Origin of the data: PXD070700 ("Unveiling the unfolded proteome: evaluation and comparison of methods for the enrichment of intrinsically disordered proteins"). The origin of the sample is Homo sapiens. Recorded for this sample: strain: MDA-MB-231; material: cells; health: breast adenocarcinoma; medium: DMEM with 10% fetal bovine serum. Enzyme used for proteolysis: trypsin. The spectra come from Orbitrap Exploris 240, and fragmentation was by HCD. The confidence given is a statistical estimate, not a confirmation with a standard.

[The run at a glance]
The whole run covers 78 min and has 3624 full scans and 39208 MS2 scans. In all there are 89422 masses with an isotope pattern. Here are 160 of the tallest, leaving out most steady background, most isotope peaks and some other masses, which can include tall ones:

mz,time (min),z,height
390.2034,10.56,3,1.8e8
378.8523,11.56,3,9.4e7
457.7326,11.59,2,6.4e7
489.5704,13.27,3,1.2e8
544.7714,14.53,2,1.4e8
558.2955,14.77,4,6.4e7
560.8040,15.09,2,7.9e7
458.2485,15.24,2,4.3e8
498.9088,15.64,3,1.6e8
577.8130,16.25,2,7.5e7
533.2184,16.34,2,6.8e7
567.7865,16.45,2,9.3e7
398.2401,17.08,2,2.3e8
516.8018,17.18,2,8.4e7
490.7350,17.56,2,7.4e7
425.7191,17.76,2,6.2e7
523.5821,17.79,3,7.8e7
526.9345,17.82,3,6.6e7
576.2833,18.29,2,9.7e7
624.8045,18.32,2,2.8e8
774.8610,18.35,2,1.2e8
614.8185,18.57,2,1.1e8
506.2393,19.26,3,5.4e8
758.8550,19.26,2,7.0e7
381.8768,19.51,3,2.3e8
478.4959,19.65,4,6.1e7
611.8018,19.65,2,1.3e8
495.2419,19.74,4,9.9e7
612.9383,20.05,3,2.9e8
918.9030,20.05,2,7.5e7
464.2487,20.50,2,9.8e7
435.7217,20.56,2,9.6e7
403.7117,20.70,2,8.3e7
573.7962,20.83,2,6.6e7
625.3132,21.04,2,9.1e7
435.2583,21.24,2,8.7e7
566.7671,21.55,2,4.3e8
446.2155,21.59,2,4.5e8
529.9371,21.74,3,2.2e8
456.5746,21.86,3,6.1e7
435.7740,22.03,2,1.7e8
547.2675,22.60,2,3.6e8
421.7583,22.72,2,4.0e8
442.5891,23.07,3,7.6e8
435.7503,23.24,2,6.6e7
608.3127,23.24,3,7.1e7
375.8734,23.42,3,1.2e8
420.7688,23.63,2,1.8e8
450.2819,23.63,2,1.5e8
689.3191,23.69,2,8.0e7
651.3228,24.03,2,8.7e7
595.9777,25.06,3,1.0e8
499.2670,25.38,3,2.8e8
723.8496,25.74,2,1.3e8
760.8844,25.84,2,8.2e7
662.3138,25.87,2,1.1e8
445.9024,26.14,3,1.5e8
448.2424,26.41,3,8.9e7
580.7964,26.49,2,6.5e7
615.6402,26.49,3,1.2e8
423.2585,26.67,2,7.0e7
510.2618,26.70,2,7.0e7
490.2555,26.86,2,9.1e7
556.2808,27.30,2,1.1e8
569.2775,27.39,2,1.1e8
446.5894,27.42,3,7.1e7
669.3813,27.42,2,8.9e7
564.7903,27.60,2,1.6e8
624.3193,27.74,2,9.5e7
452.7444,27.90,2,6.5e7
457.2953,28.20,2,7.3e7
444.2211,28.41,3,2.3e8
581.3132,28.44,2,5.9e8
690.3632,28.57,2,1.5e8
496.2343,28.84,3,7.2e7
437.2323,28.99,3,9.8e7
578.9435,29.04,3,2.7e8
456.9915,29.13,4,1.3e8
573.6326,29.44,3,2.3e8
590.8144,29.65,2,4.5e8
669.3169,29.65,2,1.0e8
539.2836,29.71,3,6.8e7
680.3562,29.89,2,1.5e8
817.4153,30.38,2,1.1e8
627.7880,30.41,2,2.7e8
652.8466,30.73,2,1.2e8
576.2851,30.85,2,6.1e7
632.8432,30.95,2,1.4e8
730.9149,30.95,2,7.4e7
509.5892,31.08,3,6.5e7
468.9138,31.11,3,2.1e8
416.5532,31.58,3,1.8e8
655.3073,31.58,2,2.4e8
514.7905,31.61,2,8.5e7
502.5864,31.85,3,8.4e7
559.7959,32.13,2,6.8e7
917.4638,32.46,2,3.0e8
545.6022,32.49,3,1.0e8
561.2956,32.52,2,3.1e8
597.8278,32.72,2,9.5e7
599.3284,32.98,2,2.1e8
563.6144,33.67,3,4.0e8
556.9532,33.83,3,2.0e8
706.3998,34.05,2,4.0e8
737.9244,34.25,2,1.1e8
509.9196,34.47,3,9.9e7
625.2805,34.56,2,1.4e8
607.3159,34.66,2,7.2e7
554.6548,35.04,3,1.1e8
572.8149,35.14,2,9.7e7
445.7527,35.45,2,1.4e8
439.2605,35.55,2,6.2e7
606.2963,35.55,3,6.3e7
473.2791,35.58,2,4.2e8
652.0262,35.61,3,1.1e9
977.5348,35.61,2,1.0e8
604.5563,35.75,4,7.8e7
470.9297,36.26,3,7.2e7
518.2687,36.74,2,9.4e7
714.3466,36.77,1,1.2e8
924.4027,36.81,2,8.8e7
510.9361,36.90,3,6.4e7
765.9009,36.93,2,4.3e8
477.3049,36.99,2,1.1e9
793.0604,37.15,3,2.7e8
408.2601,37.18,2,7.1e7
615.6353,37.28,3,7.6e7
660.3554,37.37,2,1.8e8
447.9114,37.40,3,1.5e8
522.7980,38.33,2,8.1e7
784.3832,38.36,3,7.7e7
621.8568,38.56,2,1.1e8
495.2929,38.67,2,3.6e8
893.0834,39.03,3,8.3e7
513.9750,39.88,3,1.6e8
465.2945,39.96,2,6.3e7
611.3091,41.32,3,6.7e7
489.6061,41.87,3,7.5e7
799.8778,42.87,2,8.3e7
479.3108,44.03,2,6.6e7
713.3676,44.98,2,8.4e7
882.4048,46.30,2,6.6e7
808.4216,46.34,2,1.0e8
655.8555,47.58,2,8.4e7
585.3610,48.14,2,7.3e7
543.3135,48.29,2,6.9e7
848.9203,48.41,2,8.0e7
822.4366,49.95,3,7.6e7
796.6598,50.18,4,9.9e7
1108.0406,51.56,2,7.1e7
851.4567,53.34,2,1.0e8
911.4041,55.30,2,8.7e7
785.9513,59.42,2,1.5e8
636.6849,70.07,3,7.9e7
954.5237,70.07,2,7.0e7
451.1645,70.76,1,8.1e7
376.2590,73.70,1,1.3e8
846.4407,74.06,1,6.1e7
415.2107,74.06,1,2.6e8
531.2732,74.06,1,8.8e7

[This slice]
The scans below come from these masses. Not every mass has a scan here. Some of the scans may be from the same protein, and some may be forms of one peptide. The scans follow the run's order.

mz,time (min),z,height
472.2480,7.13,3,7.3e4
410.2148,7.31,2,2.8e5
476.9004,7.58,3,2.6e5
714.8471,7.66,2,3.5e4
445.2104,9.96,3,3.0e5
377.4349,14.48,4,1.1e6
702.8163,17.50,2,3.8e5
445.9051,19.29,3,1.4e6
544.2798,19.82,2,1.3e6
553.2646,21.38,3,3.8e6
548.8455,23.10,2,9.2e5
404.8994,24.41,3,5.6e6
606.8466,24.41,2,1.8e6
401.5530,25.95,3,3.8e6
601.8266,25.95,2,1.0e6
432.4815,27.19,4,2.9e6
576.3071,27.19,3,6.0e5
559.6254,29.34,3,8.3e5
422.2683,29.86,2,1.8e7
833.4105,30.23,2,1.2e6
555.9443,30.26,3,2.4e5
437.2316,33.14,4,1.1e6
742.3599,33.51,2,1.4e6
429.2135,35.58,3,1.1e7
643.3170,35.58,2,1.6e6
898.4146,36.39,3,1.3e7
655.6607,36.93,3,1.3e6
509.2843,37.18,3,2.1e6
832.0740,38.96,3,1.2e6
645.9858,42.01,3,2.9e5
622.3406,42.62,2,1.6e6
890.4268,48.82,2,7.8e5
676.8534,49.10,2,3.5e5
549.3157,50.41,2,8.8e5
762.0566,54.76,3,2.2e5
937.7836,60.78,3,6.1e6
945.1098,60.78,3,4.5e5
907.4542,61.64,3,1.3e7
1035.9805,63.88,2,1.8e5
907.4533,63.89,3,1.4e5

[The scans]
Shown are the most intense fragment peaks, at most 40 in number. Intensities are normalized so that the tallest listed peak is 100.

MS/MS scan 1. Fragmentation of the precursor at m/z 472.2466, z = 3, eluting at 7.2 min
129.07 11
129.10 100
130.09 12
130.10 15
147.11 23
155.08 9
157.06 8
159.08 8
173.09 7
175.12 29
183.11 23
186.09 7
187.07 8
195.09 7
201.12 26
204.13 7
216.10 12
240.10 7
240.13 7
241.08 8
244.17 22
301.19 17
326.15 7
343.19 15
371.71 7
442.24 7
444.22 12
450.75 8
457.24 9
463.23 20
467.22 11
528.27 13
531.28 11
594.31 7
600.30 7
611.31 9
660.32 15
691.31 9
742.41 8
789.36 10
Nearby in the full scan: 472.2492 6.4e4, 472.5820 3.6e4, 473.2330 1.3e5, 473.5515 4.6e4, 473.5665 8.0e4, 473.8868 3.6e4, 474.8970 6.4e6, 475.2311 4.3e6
Best candidate: EVTNASAAGNKAPGK (90%)
Peaks accounted for:
y1-H2O: 129.10
a2: 201.12
y1: 147.11
y3: 301.19
y1-NH3: 130.09
b4: 444.22
y8: 742.41
y10 2+: 450.75
y10-NH3 2+: 442.24
y2: 204.13
y8 2+: 371.71

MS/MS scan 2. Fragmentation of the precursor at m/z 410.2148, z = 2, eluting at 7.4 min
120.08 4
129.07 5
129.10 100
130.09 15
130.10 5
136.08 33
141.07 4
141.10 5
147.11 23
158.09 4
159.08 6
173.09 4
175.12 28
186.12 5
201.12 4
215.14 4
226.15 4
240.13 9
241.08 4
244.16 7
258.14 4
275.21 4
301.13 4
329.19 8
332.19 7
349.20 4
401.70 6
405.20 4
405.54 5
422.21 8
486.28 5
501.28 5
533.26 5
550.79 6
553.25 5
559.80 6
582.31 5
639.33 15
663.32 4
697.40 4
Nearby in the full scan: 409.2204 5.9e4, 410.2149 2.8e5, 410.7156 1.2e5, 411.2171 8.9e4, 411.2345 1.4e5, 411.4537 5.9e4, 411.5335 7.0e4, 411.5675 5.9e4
Best candidate: KEASEQK (75%)
Peaks accounted for:
y1-H2O: 129.10
y1: 147.11
y1-NH3: 130.09
b2-H2O: 240.13
precursor-NH3 2+: 401.70
b2: 258.14

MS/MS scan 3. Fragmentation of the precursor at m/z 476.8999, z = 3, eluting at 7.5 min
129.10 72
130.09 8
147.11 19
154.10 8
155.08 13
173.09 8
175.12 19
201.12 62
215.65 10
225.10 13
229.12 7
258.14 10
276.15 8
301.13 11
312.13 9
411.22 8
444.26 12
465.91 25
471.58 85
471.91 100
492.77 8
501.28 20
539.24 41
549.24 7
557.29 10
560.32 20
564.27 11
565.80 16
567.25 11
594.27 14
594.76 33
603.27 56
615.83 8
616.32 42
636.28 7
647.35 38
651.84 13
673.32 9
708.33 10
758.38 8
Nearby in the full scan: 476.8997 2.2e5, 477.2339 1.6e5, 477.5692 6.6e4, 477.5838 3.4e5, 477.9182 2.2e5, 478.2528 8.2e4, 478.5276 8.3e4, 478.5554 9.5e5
Best candidate: SHSPSASQSGSQLR (90%)
Peaks accounted for:
y6: 647.35
y5: 560.32
y1: 175.12
b2: 225.10
b6: 567.25
b3: 312.13
y7-NH3: 758.38
b7-H2O: 636.28
b6-H2O: 549.24

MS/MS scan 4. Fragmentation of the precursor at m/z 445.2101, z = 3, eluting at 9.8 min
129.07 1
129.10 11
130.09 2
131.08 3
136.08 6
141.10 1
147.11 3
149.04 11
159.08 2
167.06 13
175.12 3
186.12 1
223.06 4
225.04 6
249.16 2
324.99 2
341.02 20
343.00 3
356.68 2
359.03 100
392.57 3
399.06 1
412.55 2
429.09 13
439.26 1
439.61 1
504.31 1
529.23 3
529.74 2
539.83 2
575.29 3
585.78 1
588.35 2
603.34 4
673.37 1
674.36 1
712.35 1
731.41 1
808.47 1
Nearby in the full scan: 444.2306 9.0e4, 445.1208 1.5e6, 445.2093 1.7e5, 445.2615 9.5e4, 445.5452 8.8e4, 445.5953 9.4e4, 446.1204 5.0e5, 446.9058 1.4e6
Best candidate: YIDTEHGGSQAR (90%)
Peaks accounted for:
Imm-Y: 136.08
y1: 175.12
y10 2+: 529.23
y6: 575.29
a2: 249.16
y7 2+: 356.68
y11 2+: 585.78
y7: 712.35

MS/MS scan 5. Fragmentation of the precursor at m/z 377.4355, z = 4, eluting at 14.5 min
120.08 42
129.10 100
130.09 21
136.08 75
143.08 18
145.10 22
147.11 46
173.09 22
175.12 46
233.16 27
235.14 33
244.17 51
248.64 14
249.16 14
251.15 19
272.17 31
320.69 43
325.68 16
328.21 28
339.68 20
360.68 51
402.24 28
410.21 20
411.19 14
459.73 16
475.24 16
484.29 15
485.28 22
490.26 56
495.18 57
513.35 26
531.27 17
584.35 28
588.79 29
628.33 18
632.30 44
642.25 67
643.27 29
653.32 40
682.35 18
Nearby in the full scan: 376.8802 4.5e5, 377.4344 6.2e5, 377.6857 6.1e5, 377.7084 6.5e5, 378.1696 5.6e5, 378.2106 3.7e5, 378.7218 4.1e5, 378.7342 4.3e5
Best candidate: AATSDLEHYDKTR (99%)
Peaks accounted for:
Imm-Y: 136.08
y1: 175.12
y10 2+: 632.30
y9 2+: 588.79
y6 2+: 410.21
b2: 143.08
y5: 682.35
y8 2+: 531.27
b11 3+: 411.19

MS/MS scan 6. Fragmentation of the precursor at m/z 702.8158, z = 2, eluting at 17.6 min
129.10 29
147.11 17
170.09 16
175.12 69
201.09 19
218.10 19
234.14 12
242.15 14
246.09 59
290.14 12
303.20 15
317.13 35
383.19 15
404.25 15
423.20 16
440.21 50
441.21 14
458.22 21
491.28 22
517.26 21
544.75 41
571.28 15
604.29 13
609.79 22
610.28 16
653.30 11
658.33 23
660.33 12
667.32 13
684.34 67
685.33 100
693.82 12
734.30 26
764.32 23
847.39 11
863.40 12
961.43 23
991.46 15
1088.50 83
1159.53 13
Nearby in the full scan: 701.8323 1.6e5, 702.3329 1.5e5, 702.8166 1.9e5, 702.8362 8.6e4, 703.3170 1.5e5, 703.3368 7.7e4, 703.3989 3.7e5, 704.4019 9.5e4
Best candidate: NMAPGAVC(+57.02)SPGESK (99%)
Peaks accounted for:
y11: 1088.50
b2: 246.09
y11 2+: 544.75
b3: 317.13
y1-H2O: 129.10
y7: 764.32
y5: 517.26
a2: 218.10
y1: 147.11
y8-H2O 2+: 423.20
y6: 604.29
y12: 1159.53
y2: 234.14
y8: 863.40

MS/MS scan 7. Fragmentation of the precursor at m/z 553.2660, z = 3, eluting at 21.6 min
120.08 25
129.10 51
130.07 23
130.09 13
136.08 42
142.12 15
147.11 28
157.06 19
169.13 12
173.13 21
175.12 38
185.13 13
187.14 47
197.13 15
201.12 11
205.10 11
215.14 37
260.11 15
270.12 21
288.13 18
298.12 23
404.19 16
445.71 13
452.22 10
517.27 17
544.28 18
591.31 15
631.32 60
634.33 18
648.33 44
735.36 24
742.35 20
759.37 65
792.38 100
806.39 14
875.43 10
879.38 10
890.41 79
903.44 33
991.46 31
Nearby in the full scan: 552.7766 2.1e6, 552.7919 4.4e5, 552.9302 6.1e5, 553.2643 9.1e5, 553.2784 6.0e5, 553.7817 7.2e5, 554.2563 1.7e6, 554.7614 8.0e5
Best candidate: WLAAFTNATQTYDR (25%)
Peaks accounted for:
Imm-Y: 136.08
y1: 175.12
Imm-F: 120.08
b8: 875.43
Likely interfering peptide: EWGSGSDTLR (2+, m/z 554.26): y5 591.31, y6 648.33, y7 735.36, y8 792.38

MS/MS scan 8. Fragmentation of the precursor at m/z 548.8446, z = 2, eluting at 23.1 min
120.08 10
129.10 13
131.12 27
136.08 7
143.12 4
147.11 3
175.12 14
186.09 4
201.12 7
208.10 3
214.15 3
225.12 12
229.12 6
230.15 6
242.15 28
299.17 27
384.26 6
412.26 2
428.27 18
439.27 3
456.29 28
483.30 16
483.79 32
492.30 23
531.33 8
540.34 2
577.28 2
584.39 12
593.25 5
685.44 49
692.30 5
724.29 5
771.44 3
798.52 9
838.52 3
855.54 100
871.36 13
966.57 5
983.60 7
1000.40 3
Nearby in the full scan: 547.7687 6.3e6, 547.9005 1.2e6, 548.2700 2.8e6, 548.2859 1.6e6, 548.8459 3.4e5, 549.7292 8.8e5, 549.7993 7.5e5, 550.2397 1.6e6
Best candidate: LQGLPTALKR (70%)
Peaks accounted for:
y8: 855.54
y6: 685.44
y9-NH3 2+: 483.79
b2: 242.15
b3: 299.17
y9 2+: 492.30
y8 2+: 428.27
y9-H2O 2+: 483.30
y1: 175.12
b2-NH3: 225.12
y7: 798.52
y9: 983.60
a4: 384.26
y9-NH3: 966.57
int QG: 186.09
y8-NH3: 838.52
a2: 214.15
b4: 412.26

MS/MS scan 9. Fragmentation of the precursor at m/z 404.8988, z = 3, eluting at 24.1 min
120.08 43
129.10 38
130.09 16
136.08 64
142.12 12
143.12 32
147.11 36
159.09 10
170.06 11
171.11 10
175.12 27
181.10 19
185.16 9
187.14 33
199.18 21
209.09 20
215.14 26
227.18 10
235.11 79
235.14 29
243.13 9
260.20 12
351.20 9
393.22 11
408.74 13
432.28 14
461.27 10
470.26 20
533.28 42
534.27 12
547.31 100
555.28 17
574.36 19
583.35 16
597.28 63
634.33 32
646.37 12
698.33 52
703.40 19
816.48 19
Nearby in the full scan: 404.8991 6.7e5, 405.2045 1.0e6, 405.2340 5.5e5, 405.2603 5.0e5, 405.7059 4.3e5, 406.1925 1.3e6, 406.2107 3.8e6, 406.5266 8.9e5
Best candidate: EPAVLELEGKK (90%)
Peaks accounted for:
y1-H2O: 129.10
y1: 147.11
b2-H2O: 209.09
y6: 703.40
y7: 816.48
y5: 574.36
y1-NH3: 130.09
y7 2+: 408.74
y4: 461.27

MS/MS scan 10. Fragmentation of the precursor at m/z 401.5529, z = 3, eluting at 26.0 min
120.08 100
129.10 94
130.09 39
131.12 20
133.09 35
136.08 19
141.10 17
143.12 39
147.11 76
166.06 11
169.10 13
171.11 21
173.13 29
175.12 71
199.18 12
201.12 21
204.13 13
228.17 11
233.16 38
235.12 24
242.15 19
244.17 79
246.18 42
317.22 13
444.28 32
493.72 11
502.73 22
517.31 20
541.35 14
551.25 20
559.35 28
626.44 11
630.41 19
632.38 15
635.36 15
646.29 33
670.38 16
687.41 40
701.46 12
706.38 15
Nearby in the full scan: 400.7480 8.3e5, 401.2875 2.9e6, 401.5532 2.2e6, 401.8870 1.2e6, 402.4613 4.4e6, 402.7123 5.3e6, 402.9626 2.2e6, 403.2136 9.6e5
Best candidate: VKGDMDISLPK (99%)
Peaks accounted for:
y1-H2O: 129.10
y2: 244.17
y1: 147.11
y1-NH3: 130.09
b6: 646.29
y4: 444.28
b2: 228.17

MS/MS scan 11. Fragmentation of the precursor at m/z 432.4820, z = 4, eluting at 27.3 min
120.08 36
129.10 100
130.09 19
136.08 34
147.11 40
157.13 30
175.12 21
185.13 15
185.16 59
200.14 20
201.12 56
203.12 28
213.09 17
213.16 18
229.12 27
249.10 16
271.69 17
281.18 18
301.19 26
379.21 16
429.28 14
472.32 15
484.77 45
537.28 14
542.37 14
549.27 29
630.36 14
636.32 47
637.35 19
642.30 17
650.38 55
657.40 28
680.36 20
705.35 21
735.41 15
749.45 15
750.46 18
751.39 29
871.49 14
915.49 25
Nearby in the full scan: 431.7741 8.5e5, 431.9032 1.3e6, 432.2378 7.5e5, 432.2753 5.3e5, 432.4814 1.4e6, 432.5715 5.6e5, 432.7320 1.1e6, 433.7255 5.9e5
Best candidate: VEGDMKVPDVDIKGPK (99%)
Peaks accounted for:
y1-H2O: 129.10
a2: 201.12
y9 2+: 484.77
y1: 147.11
y6: 657.40
b2: 229.12
y3: 301.19
b13-NH3 2+: 705.35
y1-NH3: 130.09
y5 2+: 271.69
b6-H2O: 642.30
y4: 429.28
y8: 871.49
y5: 542.37

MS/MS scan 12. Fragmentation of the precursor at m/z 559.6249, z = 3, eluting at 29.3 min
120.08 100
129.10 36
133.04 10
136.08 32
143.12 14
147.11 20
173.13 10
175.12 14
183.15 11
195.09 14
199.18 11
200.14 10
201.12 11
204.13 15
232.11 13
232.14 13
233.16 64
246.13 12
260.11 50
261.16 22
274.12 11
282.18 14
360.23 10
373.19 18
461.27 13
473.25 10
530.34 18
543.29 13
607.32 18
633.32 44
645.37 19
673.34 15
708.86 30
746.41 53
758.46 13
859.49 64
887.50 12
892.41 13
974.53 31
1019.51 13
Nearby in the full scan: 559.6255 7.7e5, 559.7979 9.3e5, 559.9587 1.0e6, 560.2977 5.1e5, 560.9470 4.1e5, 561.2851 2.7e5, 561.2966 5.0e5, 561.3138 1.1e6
Best candidate: FLADQQSEIDGLKGR (99%)
Peaks accounted for:
Imm-F: 120.08
a2: 233.16
y9: 974.53
y13 2+: 708.86
b2: 261.16
y6: 645.37
y5: 530.34
y11-NH3 2+: 607.32
y12 2+: 673.34
y1: 175.12
y7: 758.46
y10-NH3 2+: 543.29
y2: 232.14
y8: 887.50
y3: 360.23

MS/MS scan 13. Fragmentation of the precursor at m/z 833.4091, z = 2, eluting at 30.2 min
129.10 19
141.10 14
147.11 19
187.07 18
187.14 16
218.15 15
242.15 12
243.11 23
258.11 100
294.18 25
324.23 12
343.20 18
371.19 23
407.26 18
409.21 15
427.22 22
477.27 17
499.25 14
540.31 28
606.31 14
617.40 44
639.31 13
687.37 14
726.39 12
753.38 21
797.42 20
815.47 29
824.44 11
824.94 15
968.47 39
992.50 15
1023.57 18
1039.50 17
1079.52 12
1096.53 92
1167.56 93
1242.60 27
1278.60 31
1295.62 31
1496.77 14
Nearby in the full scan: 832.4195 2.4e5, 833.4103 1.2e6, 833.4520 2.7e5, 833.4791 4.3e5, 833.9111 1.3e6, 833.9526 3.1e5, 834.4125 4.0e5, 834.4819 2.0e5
Best candidate: ADALQAGASQFETSAAK (99%)
Peaks accounted for:
b3: 258.11
y12: 1167.56
y11: 1096.53
y9: 968.47
y13-NH3: 1278.60
y13: 1295.62
b4: 371.19
y7: 753.38
y1-H2O: 129.10
y1: 147.11
b2: 187.07
a4: 343.20
y5: 477.27
y10: 1039.50
y2: 218.15
y6: 606.31
b5: 499.25
y13-H2O 2+: 639.31
int LQ: 242.15

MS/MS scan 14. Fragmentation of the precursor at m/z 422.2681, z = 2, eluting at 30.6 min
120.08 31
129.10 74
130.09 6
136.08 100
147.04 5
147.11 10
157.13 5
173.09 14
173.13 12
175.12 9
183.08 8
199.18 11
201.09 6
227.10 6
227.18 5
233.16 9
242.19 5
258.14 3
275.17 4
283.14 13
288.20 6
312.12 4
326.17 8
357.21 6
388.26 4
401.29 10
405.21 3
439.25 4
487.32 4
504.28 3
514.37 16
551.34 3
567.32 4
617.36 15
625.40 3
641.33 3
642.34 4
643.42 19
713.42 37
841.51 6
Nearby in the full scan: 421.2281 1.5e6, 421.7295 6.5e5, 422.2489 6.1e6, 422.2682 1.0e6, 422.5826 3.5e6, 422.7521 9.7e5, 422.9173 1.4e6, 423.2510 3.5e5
Best candidate: LIESLLR (45%); alternatively LIISELR (30%)
Peaks accounted for, assuming the first:
y6-NH3: 713.42
y5: 617.36
a2: 199.18
y3: 401.29
y1: 175.12
y6-NH3 2+: 357.21
y2: 288.20
b2: 227.18

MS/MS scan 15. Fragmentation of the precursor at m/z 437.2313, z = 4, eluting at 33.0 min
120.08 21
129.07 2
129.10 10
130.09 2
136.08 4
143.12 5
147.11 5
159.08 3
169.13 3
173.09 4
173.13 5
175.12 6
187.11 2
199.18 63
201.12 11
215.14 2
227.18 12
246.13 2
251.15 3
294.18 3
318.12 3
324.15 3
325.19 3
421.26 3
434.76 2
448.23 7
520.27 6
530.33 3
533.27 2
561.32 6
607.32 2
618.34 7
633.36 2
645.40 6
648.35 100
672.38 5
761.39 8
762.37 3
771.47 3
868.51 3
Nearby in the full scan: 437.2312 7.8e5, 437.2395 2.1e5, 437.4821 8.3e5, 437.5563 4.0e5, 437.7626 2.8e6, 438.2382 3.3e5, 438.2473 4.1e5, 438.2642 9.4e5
Best candidate: AEC(+57.02)LEKFPVIQHFK (90%)
Peaks accounted for:
Imm-F: 120.08
y1-H2O: 129.10
y1: 147.11
y5: 672.38
a2: 173.09
y7: 868.51
y6: 771.47
y2: 294.18
y7 2+: 434.76
y1-NH3: 130.09

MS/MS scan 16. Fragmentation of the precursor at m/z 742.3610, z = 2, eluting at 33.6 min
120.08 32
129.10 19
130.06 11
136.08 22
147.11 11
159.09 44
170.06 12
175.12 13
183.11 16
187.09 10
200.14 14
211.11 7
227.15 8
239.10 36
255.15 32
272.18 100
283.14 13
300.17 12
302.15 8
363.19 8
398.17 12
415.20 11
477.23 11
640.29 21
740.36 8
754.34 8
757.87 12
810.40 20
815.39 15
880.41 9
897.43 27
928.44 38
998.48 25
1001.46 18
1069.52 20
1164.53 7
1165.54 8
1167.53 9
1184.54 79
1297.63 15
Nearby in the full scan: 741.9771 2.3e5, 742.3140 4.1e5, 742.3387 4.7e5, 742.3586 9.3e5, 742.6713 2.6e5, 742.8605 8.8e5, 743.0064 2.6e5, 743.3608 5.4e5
Best candidate: WIDATSGIYNSEK (99%)
Peaks accounted for:
a2: 272.18
y11: 1184.54
Imm-W: 159.09
y8: 897.43
y9: 998.48
Imm-Y: 136.08
y5: 640.29
y10: 1069.52
y7: 810.40
y1-H2O: 129.10
y12: 1297.63
b2: 300.17
y4: 477.23
b3: 415.20
y1: 147.11
y11-NH3: 1167.53
y8-NH3: 880.41
y3: 363.19

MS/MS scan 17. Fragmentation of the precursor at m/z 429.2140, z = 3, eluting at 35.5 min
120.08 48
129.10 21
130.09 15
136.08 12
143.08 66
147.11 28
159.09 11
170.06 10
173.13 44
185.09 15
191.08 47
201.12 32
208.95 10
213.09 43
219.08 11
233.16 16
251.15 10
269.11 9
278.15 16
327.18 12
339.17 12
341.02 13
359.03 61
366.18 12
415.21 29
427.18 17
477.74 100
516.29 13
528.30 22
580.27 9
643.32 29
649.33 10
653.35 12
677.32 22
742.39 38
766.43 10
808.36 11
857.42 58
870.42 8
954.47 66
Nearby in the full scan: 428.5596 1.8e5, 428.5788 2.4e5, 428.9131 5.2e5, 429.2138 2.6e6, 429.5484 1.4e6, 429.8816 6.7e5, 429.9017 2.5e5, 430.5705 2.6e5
Best candidate: ISMPDVDLHMK (99%)
Peaks accounted for:
y8 2+: 477.74
y8: 954.47
y7: 857.42
int SM-CO: 191.08
a2: 173.13
int PD: 213.09
y6: 742.39
b2: 201.12
precursor 2+: 643.32
y3: 415.21
y1: 147.11
int PDVDLH: 677.32
y4: 528.30
y1-H2O: 129.10
int PDVD: 427.18
y2: 278.15
y1-NH3: 130.09
int PD-CO: 185.09
int DLH: 366.18
int SM: 219.08
int LH: 251.15
int HM: 269.11

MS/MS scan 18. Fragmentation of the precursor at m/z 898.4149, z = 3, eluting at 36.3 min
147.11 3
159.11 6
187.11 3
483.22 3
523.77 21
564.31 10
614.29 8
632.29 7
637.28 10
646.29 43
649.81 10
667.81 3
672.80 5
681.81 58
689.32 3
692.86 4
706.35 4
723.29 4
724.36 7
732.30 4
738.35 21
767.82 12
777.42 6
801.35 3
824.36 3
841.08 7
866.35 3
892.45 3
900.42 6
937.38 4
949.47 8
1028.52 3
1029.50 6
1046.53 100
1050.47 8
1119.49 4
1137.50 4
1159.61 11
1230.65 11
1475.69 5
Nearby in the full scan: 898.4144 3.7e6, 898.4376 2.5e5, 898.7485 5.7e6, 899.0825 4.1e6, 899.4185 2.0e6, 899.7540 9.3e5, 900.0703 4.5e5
Best candidate: LMYEHNLQRTAC(+57.02)NM(+15.99)TYGSFGGVK (45%); alternatively LM(+15.99)YEHNLQRTAC(+57.02)NMTYGSFGGVK (15%)
Localization is not certain.
Peaks accounted for, assuming the first:
b17 2+: 1050.47
y1: 147.11
y15-NH3 2+: 824.36

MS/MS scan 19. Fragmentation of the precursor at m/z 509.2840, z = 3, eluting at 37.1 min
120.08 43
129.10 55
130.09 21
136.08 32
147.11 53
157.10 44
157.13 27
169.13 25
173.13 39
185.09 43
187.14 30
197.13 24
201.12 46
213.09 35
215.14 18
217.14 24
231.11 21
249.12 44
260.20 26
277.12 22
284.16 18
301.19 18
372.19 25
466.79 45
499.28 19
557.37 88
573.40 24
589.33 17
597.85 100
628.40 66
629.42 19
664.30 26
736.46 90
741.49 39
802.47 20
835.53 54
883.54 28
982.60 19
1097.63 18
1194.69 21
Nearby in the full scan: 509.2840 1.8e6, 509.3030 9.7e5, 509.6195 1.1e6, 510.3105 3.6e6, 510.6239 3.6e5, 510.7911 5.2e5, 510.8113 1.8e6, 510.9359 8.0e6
Best candidate: ISMPDVNLNLKGPK (99%)
Peaks accounted for:
y11 2+: 597.85
y1-H2O: 129.10
y1: 147.11
b2: 201.12
a2: 173.13
y8: 883.54
y1-NH3: 130.09
y11: 1194.69
y9: 982.60
y3-NH3: 284.16
y10: 1097.63
y3: 301.19
y11-NH3 2+: 589.33

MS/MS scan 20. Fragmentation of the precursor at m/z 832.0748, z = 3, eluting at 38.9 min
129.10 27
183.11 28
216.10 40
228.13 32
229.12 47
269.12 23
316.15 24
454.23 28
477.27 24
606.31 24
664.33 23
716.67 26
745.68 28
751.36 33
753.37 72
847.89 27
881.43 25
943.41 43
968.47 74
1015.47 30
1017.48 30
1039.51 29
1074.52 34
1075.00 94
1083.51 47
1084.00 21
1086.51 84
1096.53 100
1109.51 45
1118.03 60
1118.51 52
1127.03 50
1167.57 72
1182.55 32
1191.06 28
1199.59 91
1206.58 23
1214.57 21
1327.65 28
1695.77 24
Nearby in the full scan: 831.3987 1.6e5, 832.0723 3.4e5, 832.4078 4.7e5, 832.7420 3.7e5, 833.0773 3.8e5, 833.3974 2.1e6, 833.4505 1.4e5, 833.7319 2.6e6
Compared with scan 13, the neutral mass is about 828.40 Da heavier. Shared peaks include scan 13's y5, y6, y7, y9, y10, y11 and y12. Shifted by that mass: scan 13's b2 to 1015.47 (b9 here), b3 to 1086.51 (b10 here), b4 to 1199.59 (b11 here), b5 to 1327.65 (b12 here).
Best candidate: LSELDDRADALQAGASQFETSAAK (99%)
Peaks accounted for:
y11: 1096.53
b11: 1199.59
b10: 1086.51
y9: 968.47
y7: 753.37
y12: 1167.57
int LD: 229.12
int SQ: 216.10
y21-NH3 2+: 1074.52
b9: 1015.47
y20-H2O 2+: 1017.48
y10: 1039.51
b12: 1327.65
b2-H2O: 183.11
y23 2+: 1191.06
y1-H2O: 129.10
y6: 606.31
y5: 477.27
b12 2+: 664.33

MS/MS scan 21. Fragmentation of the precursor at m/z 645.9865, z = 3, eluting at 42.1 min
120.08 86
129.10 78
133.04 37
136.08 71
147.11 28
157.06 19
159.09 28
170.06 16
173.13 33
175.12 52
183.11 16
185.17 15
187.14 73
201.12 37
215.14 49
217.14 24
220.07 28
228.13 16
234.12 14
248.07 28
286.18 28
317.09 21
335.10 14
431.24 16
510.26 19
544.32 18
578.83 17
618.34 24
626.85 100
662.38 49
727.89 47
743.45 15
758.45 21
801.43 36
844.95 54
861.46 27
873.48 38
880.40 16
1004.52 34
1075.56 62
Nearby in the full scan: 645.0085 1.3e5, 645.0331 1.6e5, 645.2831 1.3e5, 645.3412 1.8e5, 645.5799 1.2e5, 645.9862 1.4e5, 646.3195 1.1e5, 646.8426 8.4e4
Best candidate: C(+57.02)SSFMAPPVTDLGELRR (90%)
Peaks accounted for:
y11 2+: 626.85
Imm-F: 120.08
y15 2+: 844.95
y1: 175.12
y12 2+: 662.38
y13 2+: 727.89
a1: 133.04
int VT: 201.12
y14 2+: 801.43
int VT-CO: 173.13
b2: 248.07
a2: 220.07
y11-NH3 2+: 618.34
b3-H2O: 317.09
int PPVTD: 510.26
int VT-H2O: 183.11
y6: 743.45
b3: 335.10

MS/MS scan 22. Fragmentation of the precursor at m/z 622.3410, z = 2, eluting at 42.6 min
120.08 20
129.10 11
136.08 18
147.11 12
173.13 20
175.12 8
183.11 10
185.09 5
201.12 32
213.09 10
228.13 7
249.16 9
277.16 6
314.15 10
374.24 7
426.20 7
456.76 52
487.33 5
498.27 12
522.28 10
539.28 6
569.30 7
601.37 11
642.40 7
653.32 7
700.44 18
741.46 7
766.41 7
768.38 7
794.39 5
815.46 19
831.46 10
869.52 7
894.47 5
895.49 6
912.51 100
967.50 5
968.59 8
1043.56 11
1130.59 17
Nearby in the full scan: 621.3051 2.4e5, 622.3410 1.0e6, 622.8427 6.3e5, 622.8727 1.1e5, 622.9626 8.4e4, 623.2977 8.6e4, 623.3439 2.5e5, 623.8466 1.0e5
Against scan 19, this peptide measures about 282.16 Da lighter. Recurring here: that scan's b2 and y1. Shifted by that mass, divided by the ion's charge: that scan's y8 to 601.37 (y5 here), y9 to 700.44 (y6 here), y10 to 815.46 (y7 here), y11 to 912.51 (y8 here), y11 2+ to 456.76 (y8 2+ here).
Best candidate: ISMPDVNLNLK (99%)
Peaks accounted for:
y8: 912.51
y8 2+: 456.76
b2: 201.12
a2: 173.13
y7: 815.46
y6: 700.44
y10: 1130.59
y1: 147.11
y9: 1043.56
y1-H2O: 129.10
y5: 601.37
b2-H2O: 183.11
int PD: 213.09
y9 2+: 522.28
b3-H2O: 314.15
y3: 374.24
int NL: 228.13
int PDVNLN: 653.32
int PDVN: 426.20
y8-NH3: 895.49
int PDVNL: 539.28
y4: 487.33
int PD-CO: 185.09

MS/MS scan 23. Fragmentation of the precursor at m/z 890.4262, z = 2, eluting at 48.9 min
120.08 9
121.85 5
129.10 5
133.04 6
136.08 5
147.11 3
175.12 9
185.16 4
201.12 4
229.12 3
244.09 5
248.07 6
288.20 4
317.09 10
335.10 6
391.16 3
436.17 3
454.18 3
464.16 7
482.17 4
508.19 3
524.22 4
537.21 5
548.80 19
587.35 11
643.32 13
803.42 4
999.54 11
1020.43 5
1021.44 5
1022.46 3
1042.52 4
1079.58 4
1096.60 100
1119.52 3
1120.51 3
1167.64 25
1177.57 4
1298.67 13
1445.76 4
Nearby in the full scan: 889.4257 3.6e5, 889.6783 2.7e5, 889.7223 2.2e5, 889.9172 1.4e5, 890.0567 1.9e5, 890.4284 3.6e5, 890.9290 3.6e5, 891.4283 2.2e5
Against scan 21, this peptide measures about 156.10 Da lighter. Shared peaks include that scan's b2, b3 and y1. Shifted by that mass, divided by the ion's charge: scan 21's y6 to 587.35 (y5 here), y11 2+ to 548.80 (y10 2+ here).
Best candidate: C(+57.02)SSFMAPPVTDLGELR (99%)
Peaks accounted for:
y10: 1096.60
y11: 1167.64
y10 2+: 548.80
y12: 1298.67
y9: 999.54
y5: 587.35
b3-H2O: 317.09
Imm-F: 120.08
y1: 175.12
b4-H2O: 464.16
b2: 248.07
b3: 335.10
a1: 133.04
b4: 482.17
y7: 803.42
y2: 288.20
int VT: 201.12
y13: 1445.76
a4: 454.18
int DL: 229.12

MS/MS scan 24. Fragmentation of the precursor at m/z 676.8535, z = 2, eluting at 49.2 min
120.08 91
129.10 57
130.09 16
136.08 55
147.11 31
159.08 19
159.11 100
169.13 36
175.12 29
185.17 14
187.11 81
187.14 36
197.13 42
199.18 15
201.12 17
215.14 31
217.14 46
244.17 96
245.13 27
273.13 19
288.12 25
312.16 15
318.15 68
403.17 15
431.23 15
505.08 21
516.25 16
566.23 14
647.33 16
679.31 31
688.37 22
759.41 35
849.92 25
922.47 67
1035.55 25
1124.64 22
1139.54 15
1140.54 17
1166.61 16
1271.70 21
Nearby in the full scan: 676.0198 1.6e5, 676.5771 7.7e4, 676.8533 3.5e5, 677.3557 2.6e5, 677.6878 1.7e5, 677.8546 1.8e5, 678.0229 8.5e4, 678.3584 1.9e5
Best candidate: SVMLYAAEMIPK (99%)
Peaks accounted for:
a2: 159.11
y2: 244.17
b2: 187.11
b3: 318.15
y8: 922.47
y1-H2O: 129.10
Imm-Y: 136.08
int ML-CO: 217.14
y7: 759.41
y1: 147.11
int ML: 245.13
y9: 1035.55
y6: 688.37
y1-NH3: 130.09
int AAEM: 403.17
b4: 431.23

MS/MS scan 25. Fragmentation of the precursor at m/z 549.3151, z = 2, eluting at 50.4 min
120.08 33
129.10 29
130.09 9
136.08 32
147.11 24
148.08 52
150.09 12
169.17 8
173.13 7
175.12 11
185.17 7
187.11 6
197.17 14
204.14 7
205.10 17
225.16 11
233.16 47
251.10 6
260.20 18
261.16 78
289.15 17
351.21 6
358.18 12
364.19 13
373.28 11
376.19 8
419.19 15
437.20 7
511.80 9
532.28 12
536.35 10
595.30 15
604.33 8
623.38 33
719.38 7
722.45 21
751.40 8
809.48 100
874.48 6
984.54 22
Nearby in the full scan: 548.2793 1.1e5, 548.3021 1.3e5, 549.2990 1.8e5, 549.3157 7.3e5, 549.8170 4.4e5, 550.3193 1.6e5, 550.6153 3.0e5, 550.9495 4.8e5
Best candidate: no reliable match

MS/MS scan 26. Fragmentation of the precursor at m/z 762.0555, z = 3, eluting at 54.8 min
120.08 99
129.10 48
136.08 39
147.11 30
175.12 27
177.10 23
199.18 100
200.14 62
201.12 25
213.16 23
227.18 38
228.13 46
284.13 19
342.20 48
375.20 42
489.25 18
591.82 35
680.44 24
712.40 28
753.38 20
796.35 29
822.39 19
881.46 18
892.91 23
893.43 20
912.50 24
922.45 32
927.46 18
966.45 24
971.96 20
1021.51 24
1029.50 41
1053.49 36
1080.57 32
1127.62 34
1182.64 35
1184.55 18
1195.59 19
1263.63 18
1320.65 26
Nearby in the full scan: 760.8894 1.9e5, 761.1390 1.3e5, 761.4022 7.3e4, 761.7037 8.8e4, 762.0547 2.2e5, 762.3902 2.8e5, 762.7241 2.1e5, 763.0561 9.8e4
Best candidate: LLDVLSGHEGPISGLC(+57.02)FNPMK (99%)
Peaks accounted for:
a2: 199.18
Imm-F: 120.08
y1-H2O: 129.10
b3: 342.20
y3: 375.20
y19 2+: 1029.50
b2: 227.18
y9: 1053.49
y17 2+: 922.45
y1: 147.11
y6: 796.35
y12: 1320.65
int LS: 201.12
y8: 966.45
int VL: 213.16
y15 2+: 822.39
int EGP: 284.13
y4: 489.25
y11: 1263.63

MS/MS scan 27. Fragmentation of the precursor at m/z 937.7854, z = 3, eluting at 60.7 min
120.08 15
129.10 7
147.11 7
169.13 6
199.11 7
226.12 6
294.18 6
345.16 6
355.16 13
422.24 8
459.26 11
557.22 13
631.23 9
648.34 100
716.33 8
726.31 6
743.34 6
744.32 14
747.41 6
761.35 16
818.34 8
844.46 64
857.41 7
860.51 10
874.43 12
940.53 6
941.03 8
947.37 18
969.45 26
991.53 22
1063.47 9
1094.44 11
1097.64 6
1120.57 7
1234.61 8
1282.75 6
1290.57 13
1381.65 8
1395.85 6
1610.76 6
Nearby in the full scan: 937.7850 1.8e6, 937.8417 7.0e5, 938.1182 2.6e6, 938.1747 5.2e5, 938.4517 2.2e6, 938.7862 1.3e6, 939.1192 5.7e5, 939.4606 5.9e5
Best candidate: SSEMNVLIPTEGGDFNEFPVPEQFK (90%)
Peaks accounted for:
y7: 844.46
y17 2+: 969.45
y8: 991.53
b7: 761.35
Imm-F: 120.08
b7-NH3: 744.32
int PTEGGD: 557.22
int PEQ: 355.16
b8: 874.43
y3: 422.24
y10: 1234.61
b8-NH3: 857.41
y1: 147.11
y1-H2O: 129.10
y9: 1120.57
int PT: 199.11
y2: 294.18
y14: 1610.76
b7-H2O: 743.34
int MNV: 345.16
y6: 747.41

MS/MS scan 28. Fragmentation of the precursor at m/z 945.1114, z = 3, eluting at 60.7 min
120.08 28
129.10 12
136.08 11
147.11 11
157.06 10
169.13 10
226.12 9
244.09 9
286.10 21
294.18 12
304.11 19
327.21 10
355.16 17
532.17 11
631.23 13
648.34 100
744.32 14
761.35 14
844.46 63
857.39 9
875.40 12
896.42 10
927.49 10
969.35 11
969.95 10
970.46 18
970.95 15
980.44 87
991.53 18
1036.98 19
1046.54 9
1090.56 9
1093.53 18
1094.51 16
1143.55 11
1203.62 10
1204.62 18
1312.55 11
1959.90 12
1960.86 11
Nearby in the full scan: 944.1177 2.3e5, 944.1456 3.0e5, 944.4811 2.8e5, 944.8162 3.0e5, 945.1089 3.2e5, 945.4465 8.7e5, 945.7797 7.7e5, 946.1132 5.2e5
Best candidate: SSEMNVLIPTEGGDFNEFPVPEQFK with a sodium ion in place of a proton (+21.982 Da); the site is not settled (40%)
Peaks accounted for:
y5: 648.34
y17 2+: 980.44
y7: 844.46
Imm-F: 120.08
b3-H2O: 286.10
b3: 304.11
y18 2+: 1036.98
y8: 991.53
y19 2+: 1093.53
int PEQ: 355.16
b7-NH3: 744.32
b7: 761.35
y2: 294.18
y1-H2O: 129.10
y1: 147.11
b5-NH3: 532.17
b2-H2O: 157.06
int NE: 244.09

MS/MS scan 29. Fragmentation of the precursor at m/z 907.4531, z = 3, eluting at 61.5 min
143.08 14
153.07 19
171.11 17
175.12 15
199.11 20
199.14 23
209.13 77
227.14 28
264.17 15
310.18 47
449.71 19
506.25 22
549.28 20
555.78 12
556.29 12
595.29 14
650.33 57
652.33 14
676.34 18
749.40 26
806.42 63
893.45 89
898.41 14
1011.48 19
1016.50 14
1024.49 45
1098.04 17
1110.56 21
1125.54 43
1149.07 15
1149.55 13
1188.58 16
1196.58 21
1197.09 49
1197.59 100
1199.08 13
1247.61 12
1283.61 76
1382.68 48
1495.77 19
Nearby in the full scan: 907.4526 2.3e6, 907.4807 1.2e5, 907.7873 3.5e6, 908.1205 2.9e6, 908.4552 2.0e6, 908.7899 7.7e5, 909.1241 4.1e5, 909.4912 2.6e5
Best candidate: LP(+15.99)TPTYGDLNHLVSATMSGVTTC(+57.02)LR (75%)
Peaks accounted for:
y22 2+ 13C: 1197.59
y8: 893.45
b2-H2O: 209.13
y12: 1283.61
y7: 806.42
y5: 650.33
y22 2+: 1197.09
y13: 1382.68
b3-H2O: 310.18
y9: 1024.49
y10: 1125.54
b2: 227.14
y6: 749.40
a2: 199.14
y11: 1196.58
int TP: 199.11
y4: 549.28
y14: 1495.77
int TP-CO: 171.11
y20 2+: 1098.04
y1: 175.12
y19 2+: 1016.50
y23 2+: 1247.61

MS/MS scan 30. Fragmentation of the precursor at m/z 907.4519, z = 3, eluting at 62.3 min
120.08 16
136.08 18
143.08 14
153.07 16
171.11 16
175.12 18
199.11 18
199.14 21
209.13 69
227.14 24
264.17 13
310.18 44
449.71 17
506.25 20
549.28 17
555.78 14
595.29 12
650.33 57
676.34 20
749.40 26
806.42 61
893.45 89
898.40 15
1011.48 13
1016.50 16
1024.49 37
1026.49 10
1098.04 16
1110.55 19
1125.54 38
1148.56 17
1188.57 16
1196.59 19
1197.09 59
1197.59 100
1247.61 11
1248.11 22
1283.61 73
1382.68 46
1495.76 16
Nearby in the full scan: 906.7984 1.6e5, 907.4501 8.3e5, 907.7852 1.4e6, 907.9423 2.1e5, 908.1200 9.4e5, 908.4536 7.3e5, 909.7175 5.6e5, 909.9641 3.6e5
Best candidate: LP(+15.99)TPTYGDLNHLVSATMSGVTTC(+57.02)LR (75%)
Peaks accounted for:
y22 2+ 13C: 1197.59
y8: 893.45
y12: 1283.61
b2-H2O: 209.13
y7: 806.42
y22 2+: 1197.09
y5: 650.33
y13: 1382.68
b3-H2O: 310.18
y10: 1125.54
y9: 1024.49
y6: 749.40
b2: 227.14
y23 2+ 13C: 1248.11
a2: 199.14
y11: 1196.59
Imm-Y: 136.08
y1: 175.12
int TP: 199.11
y21 2+: 1148.56
y4: 549.28
y14: 1495.76
y22-NH3 2+: 1188.57
y20 2+: 1098.04
y19 2+: 1016.50
int TP-CO: 171.11
y23 2+: 1247.61

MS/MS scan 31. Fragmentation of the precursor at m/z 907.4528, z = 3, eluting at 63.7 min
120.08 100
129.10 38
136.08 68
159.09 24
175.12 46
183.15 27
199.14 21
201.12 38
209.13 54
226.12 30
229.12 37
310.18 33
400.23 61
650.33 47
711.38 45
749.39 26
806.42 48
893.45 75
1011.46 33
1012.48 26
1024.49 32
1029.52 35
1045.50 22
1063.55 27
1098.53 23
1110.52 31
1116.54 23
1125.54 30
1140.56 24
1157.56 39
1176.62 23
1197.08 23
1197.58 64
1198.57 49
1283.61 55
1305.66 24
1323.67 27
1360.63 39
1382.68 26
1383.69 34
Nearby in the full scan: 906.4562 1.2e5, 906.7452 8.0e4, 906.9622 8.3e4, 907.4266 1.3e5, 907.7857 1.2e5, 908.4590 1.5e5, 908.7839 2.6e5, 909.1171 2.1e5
Best candidate: LP(+15.99)TPTYGDLNHLVSATMSGVTTC(+57.02)LR (80%); alternatively LPTPTYGDLNH(+15.99)LVSATMSGVTTC(+57.02)LR (5%)
Localization is not certain.
Peaks accounted for, assuming the first:
y8: 893.45
Imm-Y: 136.08
y22 2+ 13C: 1197.58
y12: 1283.61
b2-H2O: 209.13
y7: 806.42
y5: 650.33
y1: 175.12
y13 13C: 1383.69
b3-H2O: 310.18
y9: 1024.49
y10: 1125.54
y13: 1382.68
y6: 749.39
y22 2+: 1197.08
a2: 199.14

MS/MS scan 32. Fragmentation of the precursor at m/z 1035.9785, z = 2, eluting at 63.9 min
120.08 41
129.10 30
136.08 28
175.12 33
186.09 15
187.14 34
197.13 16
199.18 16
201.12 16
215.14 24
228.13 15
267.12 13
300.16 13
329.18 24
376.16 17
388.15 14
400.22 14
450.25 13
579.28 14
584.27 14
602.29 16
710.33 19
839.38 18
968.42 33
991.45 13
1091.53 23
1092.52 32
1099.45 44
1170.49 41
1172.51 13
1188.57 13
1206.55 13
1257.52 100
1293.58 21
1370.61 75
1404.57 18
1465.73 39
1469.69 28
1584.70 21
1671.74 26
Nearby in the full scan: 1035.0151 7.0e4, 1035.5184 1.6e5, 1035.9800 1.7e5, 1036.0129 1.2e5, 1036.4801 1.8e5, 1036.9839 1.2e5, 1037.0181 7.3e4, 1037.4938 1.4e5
Best candidate: TLNASDVLSAMEEMEFQR (99%)
Peaks accounted for:
y10: 1257.52
y11: 1370.61
y8: 1099.45
y9: 1170.49
Imm-F: 120.08
a2: 187.14
y1: 175.12
y7: 968.42
y12: 1469.69
y14: 1671.74
b2: 215.14
b3: 329.18
y13: 1584.70
y5: 710.33
y6: 839.38
b6: 602.29
int LS: 201.12
b2-H2O: 197.13
int LN: 228.13
int NA: 186.09
int NASD: 388.15
b6-H2O: 584.27
b4: 400.22
y4: 579.28
y3: 450.25

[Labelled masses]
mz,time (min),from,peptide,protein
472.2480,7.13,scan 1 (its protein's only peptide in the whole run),EVTNASAAGNKAPGK,POLD3 (rests on one peptide)
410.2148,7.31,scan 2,KEASEQK (uncertain),"POLE3, if the peptide is right"
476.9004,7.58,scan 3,SHSPSASQSGSQLR,LMO7
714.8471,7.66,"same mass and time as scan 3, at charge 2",SHSPSASQSGSQLR,LMO7
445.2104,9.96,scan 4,YIDTEHGGSQAR,SEC23A
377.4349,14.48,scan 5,AATSDLEHYDKTR,NUCB2
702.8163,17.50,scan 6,NMAPGAVC(+57.02)SPGESK,TNKS1BP1
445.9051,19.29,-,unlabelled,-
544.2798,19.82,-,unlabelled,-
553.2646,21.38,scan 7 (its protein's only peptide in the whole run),WLAAFTNATQTYDR (only a guess),"ELFN1, if the peptide is right (rests on one peptide)"
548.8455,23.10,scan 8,LQGLPTALKR (uncertain),-
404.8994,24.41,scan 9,EPAVLELEGKK,CAP1
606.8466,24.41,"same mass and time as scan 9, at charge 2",EPAVLELEGKK,CAP1
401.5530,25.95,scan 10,VKGDMDISLPK,AHNAK
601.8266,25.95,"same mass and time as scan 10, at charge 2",VKGDMDISLPK,AHNAK
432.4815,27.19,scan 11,VEGDMKVPDVDIKGPK,AHNAK
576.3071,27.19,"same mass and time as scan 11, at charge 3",VEGDMKVPDVDIKGPK,AHNAK
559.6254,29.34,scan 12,FLADQQSEIDGLKGR,TPR
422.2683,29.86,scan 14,LIESLLR (only a guess),"CNOT1 (or a close relative), if the peptide is right"
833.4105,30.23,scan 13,ADALQAGASQFETSAAK,VAMP3 (or a close relative)
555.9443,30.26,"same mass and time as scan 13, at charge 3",ADALQAGASQFETSAAK,VAMP3 (or a close relative)
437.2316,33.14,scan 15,AEC(+57.02)LEKFPVIQHFK,PTPA
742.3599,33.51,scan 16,WIDATSGIYNSEK,LMO7
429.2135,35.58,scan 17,ISMPDVDLHMK,AHNAK
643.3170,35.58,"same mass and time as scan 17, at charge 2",ISMPDVDLHMK,AHNAK
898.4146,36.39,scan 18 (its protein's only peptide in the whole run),LMYEHNLQRTAC(+57.02)NM(+15.99)TYGSFGGVK (only a guess),"BBS9, if the peptide is right (rests on one peptide)"
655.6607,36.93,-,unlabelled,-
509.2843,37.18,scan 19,ISMPDVNLNLKGPK,AHNAK
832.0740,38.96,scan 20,LSELDDRADALQAGASQFETSAAK,VAMP3 (or a close relative)
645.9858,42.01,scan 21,C(+57.02)SSFMAPPVTDLGELRR,CPOX
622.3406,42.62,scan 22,ISMPDVNLNLK,AHNAK
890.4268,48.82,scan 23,C(+57.02)SSFMAPPVTDLGELR,CPOX
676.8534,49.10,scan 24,SVMLYAAEMIPK,SRP19
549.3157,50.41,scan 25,unlabelled,-
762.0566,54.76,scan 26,LLDVLSGHEGPISGLC(+57.02)FNPMK,PWP2
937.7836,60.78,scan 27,SSEMNVLIPTEGGDFNEFPVPEQFK,CAP1
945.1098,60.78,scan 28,"SSEMNVLIPTEGGDFNEFPVPEQFK plus a sodium ion in place of a proton (+21.982 Da), site not determined (only a guess)","CAP1, if the peptide is right"
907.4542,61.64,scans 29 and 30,LP(+15.99)TPTYGDLNHLVSATMSGVTTC(+57.02)LR (uncertain),"TUBB8 (or a close relative), if the peptide is right"
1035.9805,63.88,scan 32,TLNASDVLSAMEEMEFQR,POLE3
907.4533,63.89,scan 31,LP(+15.99)TPTYGDLNHLVSATMSGVTTC(+57.02)LR (site uncertain),TUBB8 (or a close relative)

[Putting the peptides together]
- Scans 3 and 16: 2 peptides of LIM domain only protein 7 (LMO7, Q8WWI1). These scans cover residues 1134-1146 and 1591-1604 of its 1683 residues.
- Scans 9 and 27: 2 peptides of Adenylyl cyclase-associated protein 1 (CAP1, Q01518). These scans cover residues 318-328 and 434-458 of its 475 residues. Scan 28 may belong here too.
- Scans 10, 11, 17, 19 and 22: 5 peptides of Neuroblast differentiation-associated protein AHNAK (AHNAK, Q09666). These scans cover residues 946-956, 2184-2197, 3116-3131 and 4607-4617 of its 5890 residues.
- Scans 13 and 20: 2 peptides of Vesicle-associated membrane protein 3 (VAMP3, Q15836). These scans cover residues 43-66 of its 100 residues. Each could also come from a close relative.
- Scans 21 and 23: 2 peptides of Oxygen-dependent coproporphyrinogen-III oxidase, mitochondrial (CPOX, P36551). These scans cover residues 127-143 of its 454 residues.